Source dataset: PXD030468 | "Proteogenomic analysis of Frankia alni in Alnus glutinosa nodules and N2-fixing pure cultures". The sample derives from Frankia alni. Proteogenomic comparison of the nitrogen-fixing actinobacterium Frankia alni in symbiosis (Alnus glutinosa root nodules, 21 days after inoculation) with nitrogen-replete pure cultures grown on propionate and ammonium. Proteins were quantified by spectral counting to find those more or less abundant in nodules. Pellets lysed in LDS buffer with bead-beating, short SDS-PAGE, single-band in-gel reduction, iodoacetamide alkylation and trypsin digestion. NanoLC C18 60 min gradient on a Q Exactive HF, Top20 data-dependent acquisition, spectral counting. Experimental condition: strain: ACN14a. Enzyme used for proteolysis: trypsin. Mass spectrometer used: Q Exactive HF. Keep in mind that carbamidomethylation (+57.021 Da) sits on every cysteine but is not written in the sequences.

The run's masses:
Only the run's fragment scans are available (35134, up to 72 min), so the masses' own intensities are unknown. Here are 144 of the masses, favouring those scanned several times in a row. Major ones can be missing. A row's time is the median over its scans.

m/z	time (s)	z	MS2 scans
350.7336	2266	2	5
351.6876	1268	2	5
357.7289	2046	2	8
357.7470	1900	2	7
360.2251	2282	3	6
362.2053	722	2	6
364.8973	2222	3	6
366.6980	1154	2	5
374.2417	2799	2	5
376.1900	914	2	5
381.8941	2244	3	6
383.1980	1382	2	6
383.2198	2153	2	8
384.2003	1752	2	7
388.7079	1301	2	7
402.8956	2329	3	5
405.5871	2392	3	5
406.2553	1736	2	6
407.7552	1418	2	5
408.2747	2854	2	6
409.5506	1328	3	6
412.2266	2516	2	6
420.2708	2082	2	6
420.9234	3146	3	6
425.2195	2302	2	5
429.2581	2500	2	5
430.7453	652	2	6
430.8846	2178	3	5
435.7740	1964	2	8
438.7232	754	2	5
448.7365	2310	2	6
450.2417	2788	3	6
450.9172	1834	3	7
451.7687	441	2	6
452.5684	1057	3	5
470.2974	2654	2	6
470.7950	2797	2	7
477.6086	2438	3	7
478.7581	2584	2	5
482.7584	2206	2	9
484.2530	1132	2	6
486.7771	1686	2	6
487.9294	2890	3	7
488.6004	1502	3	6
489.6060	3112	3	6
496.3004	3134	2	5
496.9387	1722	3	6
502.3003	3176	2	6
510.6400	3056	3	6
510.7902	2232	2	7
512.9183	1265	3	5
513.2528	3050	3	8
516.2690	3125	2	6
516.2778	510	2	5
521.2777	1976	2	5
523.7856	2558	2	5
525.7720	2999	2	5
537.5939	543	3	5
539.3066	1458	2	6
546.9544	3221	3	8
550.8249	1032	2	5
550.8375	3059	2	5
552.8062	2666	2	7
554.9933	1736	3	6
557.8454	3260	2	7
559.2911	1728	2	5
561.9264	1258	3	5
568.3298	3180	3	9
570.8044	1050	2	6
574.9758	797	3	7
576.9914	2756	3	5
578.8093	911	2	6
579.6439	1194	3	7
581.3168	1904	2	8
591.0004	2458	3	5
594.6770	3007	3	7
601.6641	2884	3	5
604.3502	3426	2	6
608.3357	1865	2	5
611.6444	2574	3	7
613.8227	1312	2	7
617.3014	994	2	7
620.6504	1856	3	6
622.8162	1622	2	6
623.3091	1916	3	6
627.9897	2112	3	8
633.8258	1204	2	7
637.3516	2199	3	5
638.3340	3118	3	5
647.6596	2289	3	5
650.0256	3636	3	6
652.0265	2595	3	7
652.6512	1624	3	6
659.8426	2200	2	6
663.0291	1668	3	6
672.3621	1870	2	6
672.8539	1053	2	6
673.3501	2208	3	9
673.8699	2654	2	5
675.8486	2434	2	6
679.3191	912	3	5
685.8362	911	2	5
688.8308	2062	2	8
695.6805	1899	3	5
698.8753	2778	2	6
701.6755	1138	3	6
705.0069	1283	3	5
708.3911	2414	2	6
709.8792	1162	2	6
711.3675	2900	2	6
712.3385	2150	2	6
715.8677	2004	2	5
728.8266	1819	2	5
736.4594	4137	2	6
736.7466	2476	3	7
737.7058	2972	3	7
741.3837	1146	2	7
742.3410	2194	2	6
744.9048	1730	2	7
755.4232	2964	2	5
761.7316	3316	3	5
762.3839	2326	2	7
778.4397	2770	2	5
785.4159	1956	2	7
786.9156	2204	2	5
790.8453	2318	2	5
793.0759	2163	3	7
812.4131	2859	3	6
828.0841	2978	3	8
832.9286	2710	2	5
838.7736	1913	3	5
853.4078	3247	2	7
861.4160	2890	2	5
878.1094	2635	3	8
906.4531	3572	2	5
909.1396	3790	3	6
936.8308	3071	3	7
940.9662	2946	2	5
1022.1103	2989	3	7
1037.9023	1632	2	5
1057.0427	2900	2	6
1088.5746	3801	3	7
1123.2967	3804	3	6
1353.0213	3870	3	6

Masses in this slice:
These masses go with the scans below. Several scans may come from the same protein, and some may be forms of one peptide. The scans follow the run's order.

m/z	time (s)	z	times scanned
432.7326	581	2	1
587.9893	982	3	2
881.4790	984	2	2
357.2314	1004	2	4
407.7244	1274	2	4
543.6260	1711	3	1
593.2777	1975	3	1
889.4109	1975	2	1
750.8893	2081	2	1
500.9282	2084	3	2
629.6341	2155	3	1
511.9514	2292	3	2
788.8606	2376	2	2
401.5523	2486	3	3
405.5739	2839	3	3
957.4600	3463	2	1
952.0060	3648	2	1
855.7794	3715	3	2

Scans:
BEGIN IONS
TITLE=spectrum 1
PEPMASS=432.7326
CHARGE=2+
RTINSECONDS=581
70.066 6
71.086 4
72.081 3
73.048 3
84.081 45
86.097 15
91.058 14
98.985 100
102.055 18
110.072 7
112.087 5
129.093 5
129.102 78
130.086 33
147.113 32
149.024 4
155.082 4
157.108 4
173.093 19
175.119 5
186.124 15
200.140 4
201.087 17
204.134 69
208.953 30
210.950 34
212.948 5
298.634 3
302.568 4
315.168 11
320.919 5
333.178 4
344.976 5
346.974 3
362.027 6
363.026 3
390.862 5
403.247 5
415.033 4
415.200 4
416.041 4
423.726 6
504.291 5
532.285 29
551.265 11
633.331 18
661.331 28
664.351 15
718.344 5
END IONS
Labelled peaks: 72.081: immonium V; 84.081: immonium K-17; 102.055: immonium E; 112.087: immonium R-17; 129.102: y1-18; 130.086: y1-17; 147.113: y1; 186.124: y2-18; 204.134: y2; 315.168: y3-18; 333.178: y3; 403.247: b3; 423.726: p-18^2; 504.291: a4; 532.285: b4; 661.331: b5; 718.344: b6
Assignment: RVFEEGK 90%
Protein: Ketol-acid reductoisomerase (NADP(+)) (ilvC, Q0RDI8)

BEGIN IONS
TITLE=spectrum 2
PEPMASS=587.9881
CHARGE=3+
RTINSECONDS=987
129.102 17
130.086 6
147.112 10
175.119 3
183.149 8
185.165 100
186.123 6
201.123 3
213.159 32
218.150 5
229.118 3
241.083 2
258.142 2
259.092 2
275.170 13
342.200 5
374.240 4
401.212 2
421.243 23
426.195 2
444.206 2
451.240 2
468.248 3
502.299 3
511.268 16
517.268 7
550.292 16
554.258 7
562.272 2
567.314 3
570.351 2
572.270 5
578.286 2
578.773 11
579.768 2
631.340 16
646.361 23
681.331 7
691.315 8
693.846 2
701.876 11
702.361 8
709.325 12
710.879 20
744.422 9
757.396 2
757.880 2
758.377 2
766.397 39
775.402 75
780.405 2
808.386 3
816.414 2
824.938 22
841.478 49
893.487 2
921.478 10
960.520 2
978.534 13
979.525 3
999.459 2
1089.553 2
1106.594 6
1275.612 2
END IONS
Labelled peaks: 129.102: y1-18; 130.086: y1-17; 147.112: y1; 185.165: a2; 186.123: int(GK); 201.123: y2-17; 213.159: b2; 218.150: y2; 229.118: int(VE); 241.083: int(EE-18); 258.142: y3-17; 259.092: int(EE); 275.170: y3; 342.200: b3; 374.240: y4; 421.243: y8^2; 444.206: int(EEGK); 451.240: int(GKQH); 468.248: int(PIEQ); 502.299: y5; 517.268: y14^3; 550.292: y15^3; 567.314: int(PIEQV); 631.340: y6; 646.361: y12^2; 701.876: y13-18^2; 702.361: y13-17^2; 710.879: y13^2; 744.422: y7; 775.402: y14^2; 816.414: y15-17^2; 824.938: y15^2; 841.478: y8; 893.487: a8; 921.478: b8; 960.520: y9-18; 978.534: y9; 1106.594: y10
Assignment: LVEEGKQHPIEQVGAK 99%
Protein: Ketol-acid reductoisomerase (NADP(+)) (ilvC, Q0RDI8)

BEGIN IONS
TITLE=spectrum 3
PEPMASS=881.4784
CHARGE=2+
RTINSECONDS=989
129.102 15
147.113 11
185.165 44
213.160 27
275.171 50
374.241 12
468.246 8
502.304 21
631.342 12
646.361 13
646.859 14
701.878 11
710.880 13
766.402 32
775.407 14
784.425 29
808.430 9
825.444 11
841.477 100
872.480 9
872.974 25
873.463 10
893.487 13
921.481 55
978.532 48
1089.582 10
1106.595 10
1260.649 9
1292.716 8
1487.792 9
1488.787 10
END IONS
The same neutral mass as scan 2, in a different charge state and at about the same time. Recurring here: that scan's y5, y6, y8, y9, y10, y12^2, y13^2 and y14^2.
Labelled peaks: 129.102: y1-18; 147.113: y1; 185.165: a2; 213.160: b2; 275.171: y3; 374.241: y4; 468.246: int(PIEQ); 502.304: y5; 631.342: y6; 646.361: y12^2; 646.859: y12^2+i; 701.878: y13-18^2; 710.880: y13^2; 766.402: b7-18; 775.407: y14^2; 784.425: b7; 808.430: b15^2; 841.477: y8; 872.480: p-18^2; 872.974: p-17^2; 893.487: a8; 921.481: b8; 978.532: y9; 1089.582: y10-17; 1106.595: y10; 1260.649: b11; 1487.792: b13; 1488.787: b13+i
Assignment: LVEEGKQHPIEQVGAK 99%
Protein: Ketol-acid reductoisomerase (NADP(+)) (ilvC, Q0RDI8)

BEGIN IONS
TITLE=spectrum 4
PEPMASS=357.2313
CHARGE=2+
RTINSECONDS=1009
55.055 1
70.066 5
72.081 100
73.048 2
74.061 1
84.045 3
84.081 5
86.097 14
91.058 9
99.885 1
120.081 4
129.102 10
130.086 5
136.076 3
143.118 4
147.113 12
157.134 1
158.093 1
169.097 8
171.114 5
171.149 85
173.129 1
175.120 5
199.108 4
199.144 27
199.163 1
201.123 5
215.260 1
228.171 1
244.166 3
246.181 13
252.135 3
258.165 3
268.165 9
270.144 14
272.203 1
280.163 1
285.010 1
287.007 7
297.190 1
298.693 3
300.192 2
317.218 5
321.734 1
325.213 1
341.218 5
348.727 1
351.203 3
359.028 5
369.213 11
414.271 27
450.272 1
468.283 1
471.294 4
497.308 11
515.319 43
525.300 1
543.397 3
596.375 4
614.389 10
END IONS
Labelled peaks: 70.066: immonium P; 72.081: immonium V; 74.061: immonium T; 84.081: immonium K-17; 129.102: y1-18; 130.086: y1-17; 143.118: int(AV-28); 147.113: y1; 169.097: int(PA); 171.114: int(AV); 171.149: a2; 173.129: int(VT-28); 199.108: int(TP); 199.144: b2; 201.123: int(VT); 228.171: y2-18; 246.181: y2; 252.135: int(TPA-18); 258.165: y5^2; 268.165: int(PAV); 270.144: int(TPA); 298.693: y6-18^2; 300.192: b3; 317.218: y3; 369.213: int(VTPA); 414.271: y4; 450.272: b5-18; 468.283: b5; 497.308: y5-18; 515.319: y5; 596.375: y6-18; 614.389: y6
Assignment: VVTPAVK 99%
Protein: Ketol-acid reductoisomerase (NADP(+)) (ilvC, Q0RDI8)

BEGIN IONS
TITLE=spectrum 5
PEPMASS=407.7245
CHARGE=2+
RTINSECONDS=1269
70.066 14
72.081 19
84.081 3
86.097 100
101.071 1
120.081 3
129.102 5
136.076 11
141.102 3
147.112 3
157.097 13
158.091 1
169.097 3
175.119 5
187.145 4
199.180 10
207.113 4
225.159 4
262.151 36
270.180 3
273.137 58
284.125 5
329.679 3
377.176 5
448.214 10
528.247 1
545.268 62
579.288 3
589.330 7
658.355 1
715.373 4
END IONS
Labelled peaks: 70.066: immonium P; 72.081: immonium V; 86.097: immonium L/I; 129.102: a2; 141.102: int(PA-28); 157.097: b2; 158.091: y1-17; 169.097: int(PA); 175.119: y1; 262.151: y2; 270.180: b3; 273.137: y5^2; 284.125: int(PAD); 329.679: y6^2; 377.176: y3; 448.214: y4; 545.268: y5; 658.355: y6; 715.373: y7
Assignment: VGLPADSR 99%
Protein: Ketol-acid reductoisomerase (NADP(+)) (ilvC, Q0RDI8)

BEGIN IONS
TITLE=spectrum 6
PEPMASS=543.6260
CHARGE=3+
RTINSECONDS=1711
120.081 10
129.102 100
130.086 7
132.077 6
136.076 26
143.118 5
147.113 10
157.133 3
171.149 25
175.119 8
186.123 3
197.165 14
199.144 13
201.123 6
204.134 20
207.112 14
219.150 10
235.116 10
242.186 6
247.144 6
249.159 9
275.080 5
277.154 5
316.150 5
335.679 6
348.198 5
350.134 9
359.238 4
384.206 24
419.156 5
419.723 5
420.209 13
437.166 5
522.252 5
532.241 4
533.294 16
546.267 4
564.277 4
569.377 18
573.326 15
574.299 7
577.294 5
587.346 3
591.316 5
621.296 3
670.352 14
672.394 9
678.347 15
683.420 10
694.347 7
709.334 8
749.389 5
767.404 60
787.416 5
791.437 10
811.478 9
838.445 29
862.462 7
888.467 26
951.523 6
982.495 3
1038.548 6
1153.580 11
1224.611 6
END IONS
Labelled peaks: 129.102: y1-18; 130.086: y1-17; 136.076: immonium Y; 147.113: y1; 186.123: y2-18; 201.123: int(SI); 204.134: y2; 242.186: b2; 249.159: int(IY-28); 277.154: int(IY); 316.150: y3-17; 335.679: y6^2; 350.134: int(YAD); 384.206: y7^2; 419.723: y8^2; 420.209: y4; 437.166: int(YADS); 533.294: y5; 564.277: int(PHLSE); 577.294: y11^2; 591.316: b5; 621.296: int(PHLSEG); 670.352: y6; 678.347: b6; 694.347: y13^2; 749.389: y7-18; 767.404: y7; 791.437: b7; 838.445: y8; 862.462: b8; 951.523: y9; 1038.548: y10; 1153.580: y11; 1224.611: y12
Assignment: KIYADSIAPHLSEGK 99%
Protein: Ketol-acid reductoisomerase (NADP(+)) (ilvC, Q0RDI8)

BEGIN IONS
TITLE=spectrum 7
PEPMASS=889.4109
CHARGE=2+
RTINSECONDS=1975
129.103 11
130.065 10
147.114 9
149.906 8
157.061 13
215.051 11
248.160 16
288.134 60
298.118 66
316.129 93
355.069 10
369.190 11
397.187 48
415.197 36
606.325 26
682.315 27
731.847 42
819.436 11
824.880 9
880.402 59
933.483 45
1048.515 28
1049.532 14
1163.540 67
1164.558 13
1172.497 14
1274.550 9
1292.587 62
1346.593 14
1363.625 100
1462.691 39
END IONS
Labelled peaks: 129.103: y1-18; 147.114: y1; 248.160: y2; 288.134: a2; 298.118: b2-18; 316.129: b2; 397.187: b3-18; 415.197: b3; 606.325: y5; 682.315: y12^2; 731.847: y13^2; 880.402: p-18^2; 933.483: y8; 1048.515: y9; 1163.540: y10; 1172.497: b10; 1292.587: y11; 1346.593: y12-17; 1363.625: y12; 1462.691: y13
Assignment: EWVAEDDNGRPNFTK 99%
Protein: Ketol-acid reductoisomerase (NADP(+)) (ilvC, Q0RDI8)

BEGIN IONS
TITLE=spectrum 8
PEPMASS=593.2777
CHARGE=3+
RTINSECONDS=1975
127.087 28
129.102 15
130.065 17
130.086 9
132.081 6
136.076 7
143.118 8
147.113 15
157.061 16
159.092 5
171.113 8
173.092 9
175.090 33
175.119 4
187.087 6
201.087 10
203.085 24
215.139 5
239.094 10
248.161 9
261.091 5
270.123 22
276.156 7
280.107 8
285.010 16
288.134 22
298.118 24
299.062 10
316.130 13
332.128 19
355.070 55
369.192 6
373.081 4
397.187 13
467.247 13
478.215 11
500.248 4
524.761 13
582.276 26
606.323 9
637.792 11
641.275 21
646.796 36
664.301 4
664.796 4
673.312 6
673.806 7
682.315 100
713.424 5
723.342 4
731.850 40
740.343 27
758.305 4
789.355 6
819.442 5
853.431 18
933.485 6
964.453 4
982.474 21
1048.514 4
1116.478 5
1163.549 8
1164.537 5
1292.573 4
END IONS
Same neutral mass as scan 7, at another charge and at about the same time. Recurring here: scan 7's y2, y5, y8, y9, y10, y11, y12^2 and y13^2.
Labelled peaks: 129.102: y1-18; 130.086: y1-17; 143.118: int(VA-28); 147.113: y1; 159.092: immonium W; 171.113: int(VA); 173.092: int(AE-28); 201.087: int(AE); 248.161: y2; 288.134: a2; 298.118: b2-18; 316.130: b2; 397.187: b3-18; 467.247: y8^2; 524.761: y9^2; 582.276: y10^2; 606.323: y5; 637.792: y11-18^2; 646.796: y11^2; 673.312: y12-18^2; 673.806: y12-17^2; 682.315: y12^2; 723.342: y13-17^2; 731.850: y13^2; 819.442: y7; 933.485: y8; 1048.514: y9; 1163.549: y10; 1292.573: y11
Assignment: EWVAEDDNGRPNFTK 99%
Protein: Ketol-acid reductoisomerase (NADP(+)) (ilvC, Q0RDI8)

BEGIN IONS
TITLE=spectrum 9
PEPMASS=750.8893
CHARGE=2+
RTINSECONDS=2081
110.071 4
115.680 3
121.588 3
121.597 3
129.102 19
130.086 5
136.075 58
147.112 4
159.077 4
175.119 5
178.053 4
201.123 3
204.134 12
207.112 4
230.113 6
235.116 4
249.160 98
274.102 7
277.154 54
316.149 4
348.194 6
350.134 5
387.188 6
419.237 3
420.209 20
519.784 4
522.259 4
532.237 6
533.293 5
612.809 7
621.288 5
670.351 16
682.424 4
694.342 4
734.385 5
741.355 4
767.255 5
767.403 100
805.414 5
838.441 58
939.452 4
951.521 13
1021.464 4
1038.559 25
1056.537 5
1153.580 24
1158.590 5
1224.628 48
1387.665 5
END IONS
Compared with scan 6, this peptide measures about 128.09 Da lighter. The peaks in common include scan 6's y6, y7, y8, y9, y10, y11, y12 and y13^2.
Labelled peaks: 110.071: immonium H; 129.102: y1-18; 130.086: y1-17; 136.075: immonium Y; 147.112: y1; 201.123: int(SI); 204.134: y2; 249.160: a2; 274.102: int(ADS); 277.154: b2; 316.149: y3-17; 348.194: b3; 350.134: int(YAD); 387.188: int(ADSI); 419.237: int(IAPH); 420.209: y4; 519.784: y10^2; 532.237: b5-18; 533.293: y5; 612.809: y12^2; 670.351: y6; 694.342: y13^2; 767.403: y7; 838.441: y8; 951.521: y9; 1038.559: y10; 1153.580: y11; 1224.628: y12; 1387.665: y13
Assignment: IYADSIAPHLSEGK 99%
Protein: Ketol-acid reductoisomerase (NADP(+)) (ilvC, Q0RDI8)

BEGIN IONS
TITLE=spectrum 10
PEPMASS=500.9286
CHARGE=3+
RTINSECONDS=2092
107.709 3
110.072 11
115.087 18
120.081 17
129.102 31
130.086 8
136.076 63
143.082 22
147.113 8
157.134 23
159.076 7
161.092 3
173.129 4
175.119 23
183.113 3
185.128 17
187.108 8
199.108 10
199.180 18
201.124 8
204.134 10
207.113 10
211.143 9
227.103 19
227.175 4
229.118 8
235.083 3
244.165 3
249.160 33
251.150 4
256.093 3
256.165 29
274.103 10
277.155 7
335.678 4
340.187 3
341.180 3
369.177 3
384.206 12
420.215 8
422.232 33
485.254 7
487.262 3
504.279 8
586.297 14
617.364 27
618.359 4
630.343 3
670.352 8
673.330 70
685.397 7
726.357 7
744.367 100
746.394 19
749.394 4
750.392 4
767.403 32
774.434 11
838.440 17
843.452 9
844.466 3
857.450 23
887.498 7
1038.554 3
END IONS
Same neutral mass as scan 9, at another charge and at about the same time. Recurring here: that scan's b2, y1, y2, y6, y7, y8 and y10.
Labelled peaks: 110.072: immonium H; 129.102: y1-18; 130.086: y1-17; 136.076: immonium Y; 147.113: y1; 187.108: y2-17; 204.134: y2; 249.160: a2; 256.093: int(ADS-18); 274.103: int(ADS); 277.155: b2; 335.678: y6^2; 384.206: y7^2; 670.352: y6; 749.394: y7-18; 767.403: y7; 838.440: y8; 1038.554: y10
Assignment: IYADSIAPHLSEGK 99%
Protein: Ketol-acid reductoisomerase (NADP(+)) (ilvC, Q0RDI8)

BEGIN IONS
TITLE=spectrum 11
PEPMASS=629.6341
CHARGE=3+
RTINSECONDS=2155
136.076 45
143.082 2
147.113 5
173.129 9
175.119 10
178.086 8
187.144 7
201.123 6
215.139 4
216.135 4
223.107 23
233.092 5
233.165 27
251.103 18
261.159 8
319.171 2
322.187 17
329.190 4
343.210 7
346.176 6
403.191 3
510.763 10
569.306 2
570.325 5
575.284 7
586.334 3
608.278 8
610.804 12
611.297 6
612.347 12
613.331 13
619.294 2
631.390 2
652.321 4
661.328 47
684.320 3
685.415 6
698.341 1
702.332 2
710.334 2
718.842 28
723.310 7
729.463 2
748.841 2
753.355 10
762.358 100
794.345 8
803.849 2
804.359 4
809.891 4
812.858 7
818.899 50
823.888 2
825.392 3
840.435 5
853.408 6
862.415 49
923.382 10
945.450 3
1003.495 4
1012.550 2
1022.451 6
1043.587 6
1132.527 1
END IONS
Labelled peaks: 136.076: immonium Y; 173.129: int(SI-28); 175.119: y1; 201.123: int(SI); 223.107: a2; 233.092: b2-18; 251.103: b2; 329.190: y3; 343.210: y6^2; 346.176: b3-18; 510.763: y9^2; 575.284: y10^2; 610.804: y11^2; 652.321: y12-18^2; 661.328: y12^2; 685.415: y6; 710.334: y13-17^2; 718.842: y13^2; 753.355: y14-18^2; 762.358: y14^2; 809.891: y15-18^2; 818.899: y15^2; 840.435: y8-17; 853.408: y16-18^2; 862.415: y16^2; 1003.495: y9-17
Assignment: YSISDTAEYGDVTRGPR 99%
Protein: Ketol-acid reductoisomerase (NADP(+)) (ilvC, Q0RDI8)

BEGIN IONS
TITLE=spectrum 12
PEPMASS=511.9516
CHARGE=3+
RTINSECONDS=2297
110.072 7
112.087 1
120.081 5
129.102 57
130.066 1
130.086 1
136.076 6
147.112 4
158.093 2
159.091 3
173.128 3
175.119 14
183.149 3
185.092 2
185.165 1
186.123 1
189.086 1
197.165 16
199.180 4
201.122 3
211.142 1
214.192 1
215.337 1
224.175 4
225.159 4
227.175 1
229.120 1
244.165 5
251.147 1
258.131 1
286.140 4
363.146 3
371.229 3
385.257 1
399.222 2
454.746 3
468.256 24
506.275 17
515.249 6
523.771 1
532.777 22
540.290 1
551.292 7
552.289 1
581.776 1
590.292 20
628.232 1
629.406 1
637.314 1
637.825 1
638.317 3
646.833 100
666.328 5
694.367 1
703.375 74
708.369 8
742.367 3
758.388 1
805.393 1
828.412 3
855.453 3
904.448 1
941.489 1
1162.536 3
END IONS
Labelled peaks: 112.087: immonium R-17; 120.081: immonium F; 158.093: y1-17; 175.119: y1; 199.180: int(IL-28); 201.122: int(LD-28); 214.192: a2; 224.175: b2-18; 225.159: b2-17; 227.175: int(IL); 229.120: int(LD); 468.256: y8^2; 506.275: p-17^3; 523.771: y9-18^2; 532.777: y9^2; 551.292: y5; 581.776: y10-17^2; 590.292: y10^2; 637.825: y11-18^2; 638.317: y11-17^2; 646.833: y11^2; 694.367: y12-18^2; 703.375: y12^2; 805.393: y7-17
Assignment: KILDEIRDGTFAR 99%
Protein: Ketol-acid reductoisomerase (NADP(+)) (ilvC, Q0RDI8)

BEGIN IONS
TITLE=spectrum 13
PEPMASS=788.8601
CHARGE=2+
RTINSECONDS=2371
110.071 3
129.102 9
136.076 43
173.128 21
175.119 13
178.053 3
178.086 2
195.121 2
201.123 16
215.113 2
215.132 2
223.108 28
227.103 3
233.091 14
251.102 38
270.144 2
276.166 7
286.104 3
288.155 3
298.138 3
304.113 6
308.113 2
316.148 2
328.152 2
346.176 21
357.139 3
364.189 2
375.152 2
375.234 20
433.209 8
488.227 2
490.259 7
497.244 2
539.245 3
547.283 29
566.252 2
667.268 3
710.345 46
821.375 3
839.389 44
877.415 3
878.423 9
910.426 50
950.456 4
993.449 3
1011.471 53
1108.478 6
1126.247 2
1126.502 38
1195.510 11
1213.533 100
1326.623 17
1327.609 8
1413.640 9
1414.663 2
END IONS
Against scan 11, this peptide measures about 310.17 Da lighter. The peaks in common include that scan's b2 and y1. Moved by the same mass: scan 11's y6 to 375.234 (y3 here).
Labelled peaks: 136.076: immonium Y; 173.128: int(SI-28); 175.119: y1; 201.123: int(SI); 223.108: a2; 233.091: b2-18; 251.102: b2; 270.144: int(SIS-18); 276.166: y2; 286.104: int(SDT-18); 288.155: int(SIS); 298.138: int(ISD-18); 304.113: int(SDT); 316.148: int(ISD); 346.176: b3-18; 364.189: b3; 375.152: int(SDTA); 375.234: y3; 433.209: b4-18; 490.259: y4; 547.283: y5; 566.252: b5; 710.345: y6; 821.375: y7-18; 839.389: y7; 910.426: y8; 1011.471: y9; 1108.478: y10-18; 1126.502: y10; 1195.510: y11-18; 1213.533: y11; 1326.623: y12; 1413.640: y13
Assignment: YSISDTAEYGDVTR 99%
Protein: Ketol-acid reductoisomerase (NADP(+)) (ilvC, Q0RDI8)

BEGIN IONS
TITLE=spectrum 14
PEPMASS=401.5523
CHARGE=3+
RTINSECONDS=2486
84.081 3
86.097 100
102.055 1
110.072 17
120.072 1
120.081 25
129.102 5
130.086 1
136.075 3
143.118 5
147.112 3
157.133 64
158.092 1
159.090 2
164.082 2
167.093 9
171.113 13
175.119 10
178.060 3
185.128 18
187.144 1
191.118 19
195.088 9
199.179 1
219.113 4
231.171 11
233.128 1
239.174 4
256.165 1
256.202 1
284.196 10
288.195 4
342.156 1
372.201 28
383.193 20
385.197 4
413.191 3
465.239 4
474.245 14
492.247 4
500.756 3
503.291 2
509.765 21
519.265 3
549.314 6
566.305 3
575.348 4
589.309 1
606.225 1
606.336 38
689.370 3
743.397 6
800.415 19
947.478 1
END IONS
Labelled peaks: 86.097: immonium L/I; 110.072: immonium H; 120.081: immonium F; 157.133: a2; 158.092: y1-17; 167.093: int(GH-28); 175.119: y1; 185.128: b2; 191.118: int(AF-28); 195.088: int(GH); 219.113: int(AF); 256.165: b3; 342.156: int(FGH); 372.201: y6^2; 413.191: int(AFGH); 474.245: y8^2; 509.765: y9^2; 549.314: y4; 566.305: y10^2; 589.309: y5-17; 606.336: y5; 743.397: y6; 800.415: y7; 947.478: y8
Assignment: ALAFGHGFNIR 99%
Protein: Ketol-acid reductoisomerase (NADP(+)) (ilvC, Q0RDI8)

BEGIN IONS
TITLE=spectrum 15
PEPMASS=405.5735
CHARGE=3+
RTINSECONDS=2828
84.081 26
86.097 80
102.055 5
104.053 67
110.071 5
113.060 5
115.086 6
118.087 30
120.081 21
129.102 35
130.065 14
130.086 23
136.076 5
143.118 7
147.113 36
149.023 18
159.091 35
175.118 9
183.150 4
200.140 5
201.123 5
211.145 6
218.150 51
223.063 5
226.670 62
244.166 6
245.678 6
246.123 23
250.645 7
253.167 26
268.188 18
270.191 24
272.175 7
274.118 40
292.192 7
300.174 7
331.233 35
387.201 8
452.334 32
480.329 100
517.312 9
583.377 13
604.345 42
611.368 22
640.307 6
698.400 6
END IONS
Labelled peaks: 84.081: immonium K-17; 86.097: immonium L/I; 104.053: immonium M; 129.102: y1-18; 130.086: y1-17; 147.113: y1; 159.091: immonium W; 175.118: b3-18^2; 183.150: int(PL-28); 200.140: y2-18; 201.123: y2-17; 211.145: int(PL); 218.150: y2; 246.123: int(SW-28); 250.645: y4-17^2; 253.167: b2-17; 270.191: b2; 274.118: int(SW); 331.233: y3; 387.201: int(SWI); 452.334: a4; 480.329: b4; 517.312: y4; 583.377: a5; 604.345: y5; 611.368: b5; 698.400: b6
Assignment: LRPLMSWIAK 99%
Protein: Ketol-acid reductoisomerase (NADP(+)) (ilvC, Q0RDI8)

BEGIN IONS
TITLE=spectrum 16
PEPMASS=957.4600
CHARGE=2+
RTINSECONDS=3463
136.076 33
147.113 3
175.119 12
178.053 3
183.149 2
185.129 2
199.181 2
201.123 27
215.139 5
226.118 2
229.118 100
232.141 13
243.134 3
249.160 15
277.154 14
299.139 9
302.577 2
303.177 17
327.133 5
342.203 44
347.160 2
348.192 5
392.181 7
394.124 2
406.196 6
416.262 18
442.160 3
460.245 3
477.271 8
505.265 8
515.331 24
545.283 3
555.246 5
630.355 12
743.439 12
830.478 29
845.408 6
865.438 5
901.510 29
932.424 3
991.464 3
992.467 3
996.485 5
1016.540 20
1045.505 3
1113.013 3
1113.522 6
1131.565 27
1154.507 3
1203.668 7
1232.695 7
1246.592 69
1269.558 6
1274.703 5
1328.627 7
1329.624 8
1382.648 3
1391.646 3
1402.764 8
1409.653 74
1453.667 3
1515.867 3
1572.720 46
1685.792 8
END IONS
Labelled peaks: 136.076: immonium Y; 175.119: y1; 185.129: int(LA); 201.123: a2; 215.139: int(EI-28); 229.118: b2; 232.141: y2; 243.134: int(EI); 249.160: int(IY-28); 277.154: int(IY); 299.139: int(YY-28); 303.177: y3; 327.133: int(YY); 342.203: b3; 394.124: int(YDD); 406.196: int(EIY); 416.262: y4; 442.160: int(YYD); 477.271: a4; 505.265: b4; 515.331: y5; 555.246: int(IYYD); 630.355: y6; 743.439: y7; 830.478: y8; 901.510: y9; 1016.540: y10; 1131.565: y11; 1246.592: y12; 1391.646: y13-18; 1409.653: y13; 1572.720: y14; 1685.792: y15
Assignment: VEIYYDDDASLDVLAGR 99%
Protein: Ketol-acid reductoisomerase (NADP(+)) (ilvC, Q0RDI8)

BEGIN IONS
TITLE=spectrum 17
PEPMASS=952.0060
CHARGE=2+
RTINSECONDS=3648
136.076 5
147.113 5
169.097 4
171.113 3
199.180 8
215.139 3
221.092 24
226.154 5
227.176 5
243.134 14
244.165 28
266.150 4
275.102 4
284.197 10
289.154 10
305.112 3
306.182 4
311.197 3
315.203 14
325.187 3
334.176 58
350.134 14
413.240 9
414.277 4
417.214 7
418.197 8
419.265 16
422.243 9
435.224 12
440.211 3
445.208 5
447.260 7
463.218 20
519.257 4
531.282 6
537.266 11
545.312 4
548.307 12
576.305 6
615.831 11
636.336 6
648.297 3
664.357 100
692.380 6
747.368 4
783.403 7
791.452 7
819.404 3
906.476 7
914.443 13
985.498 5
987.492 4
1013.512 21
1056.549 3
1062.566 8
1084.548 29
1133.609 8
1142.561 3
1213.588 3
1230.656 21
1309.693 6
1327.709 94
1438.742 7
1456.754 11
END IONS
Labelled peaks: 136.076: immonium Y; 147.113: y1; 169.097: int(PA); 171.113: int(GL); 199.180: int(LI-28); 215.139: int(IE-28); 221.092: b2; 226.154: y2-18; 227.176: int(LI); 243.134: int(IE); 244.165: y2; 266.150: int(PPA); 284.197: int(GLI); 306.182: a3; 315.203: y3; 325.187: int(PAGV); 334.176: b3; 413.240: int(GLIE); 419.265: a4; 422.243: int(PPAGV); 440.211: int(PAGVD); 447.260: b4; 537.266: int(PPAGVD); 545.312: y5; 548.307: a5; 576.305: b5; 615.831: y12^2; 664.357: y13^2; 692.380: y6; 791.452: y7; 906.476: y8; 1062.566: y10; 1133.609: y11; 1230.656: y12; 1309.693: y13-18; 1327.709: y13; 1438.742: y14-18; 1456.754: y14
Assignment: YGLIEPPAGVDVFMVAPK 99%
Protein: Ketol-acid reductoisomerase (NADP(+)) (ilvC, Q0RDI8)

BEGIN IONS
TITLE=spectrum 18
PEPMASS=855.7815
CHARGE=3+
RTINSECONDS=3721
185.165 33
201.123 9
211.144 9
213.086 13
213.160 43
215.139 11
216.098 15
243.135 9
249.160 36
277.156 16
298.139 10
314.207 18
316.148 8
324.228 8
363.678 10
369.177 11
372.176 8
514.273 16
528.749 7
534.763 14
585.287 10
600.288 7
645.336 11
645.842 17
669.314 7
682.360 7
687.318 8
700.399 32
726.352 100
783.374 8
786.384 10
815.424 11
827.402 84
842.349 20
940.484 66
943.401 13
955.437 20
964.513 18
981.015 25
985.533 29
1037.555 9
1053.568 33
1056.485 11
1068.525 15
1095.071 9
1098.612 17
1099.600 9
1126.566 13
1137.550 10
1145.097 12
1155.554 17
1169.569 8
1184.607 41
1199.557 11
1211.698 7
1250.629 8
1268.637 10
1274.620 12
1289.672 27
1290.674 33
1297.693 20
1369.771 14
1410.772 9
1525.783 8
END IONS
Labelled peaks: 185.165: a2; 213.086: int(PD); 213.160: b2; 215.139: int(LT); 298.139: int(PAE); 314.207: b3; 363.678: y6^2; 369.177: int(PAEA); 514.273: y4; 726.352: y6; 827.402: y7; 940.484: y8; 1053.568: y9; 1126.566: y21^2; 1137.550: b12-18; 1155.554: b12; 1184.607: y10; 1250.629: b13-18; 1268.637: b13; 1297.693: y11; 1410.772: y12
Assignment: VLTPAEASAEADIIMLLTPDTTHR 90%
Protein: Ketol-acid reductoisomerase (NADP(+)) (ilvC, Q0RDI8)

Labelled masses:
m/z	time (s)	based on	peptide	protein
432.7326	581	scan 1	RVFEEGK	ilvC
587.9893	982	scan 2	LVEEGKQHPIEQVGAK	ilvC
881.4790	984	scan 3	LVEEGKQHPIEQVGAK	ilvC
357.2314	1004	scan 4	VVTPAVK	ilvC
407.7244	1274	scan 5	VGLPADSR	ilvC
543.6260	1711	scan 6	KIYADSIAPHLSEGK	ilvC
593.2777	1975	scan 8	EWVAEDDNGRPNFTK	ilvC
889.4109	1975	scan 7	EWVAEDDNGRPNFTK	ilvC
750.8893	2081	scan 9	IYADSIAPHLSEGK	ilvC
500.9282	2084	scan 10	IYADSIAPHLSEGK	ilvC
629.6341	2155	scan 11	YSISDTAEYGDVTRGPR	ilvC
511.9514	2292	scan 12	KILDEIRDGTFAR	ilvC
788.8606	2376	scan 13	YSISDTAEYGDVTR	ilvC
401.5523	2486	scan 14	ALAFGHGFNIR	ilvC
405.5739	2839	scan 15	LRPLMSWIAK	ilvC
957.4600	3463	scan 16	VEIYYDDDASLDVLAGR	ilvC
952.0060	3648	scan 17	YGLIEPPAGVDVFMVAPK	ilvC
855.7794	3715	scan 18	VLTPAEASAEADIIMLLTPDTTHR	ilvC

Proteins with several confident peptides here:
- Scans 1, 2, 3, 4, 5, 6, 7, 8, 9, 10, 11, 12, 13, 14, 15, 16, 17 and 18: 15 peptides of Ketol-acid reductoisomerase (NADP(+)) (ilvC, Q0RDI8). These scans cover residues 2-18, 45-52, 64-131, 139-145, 249-272 and 277-330 of its 330 residues.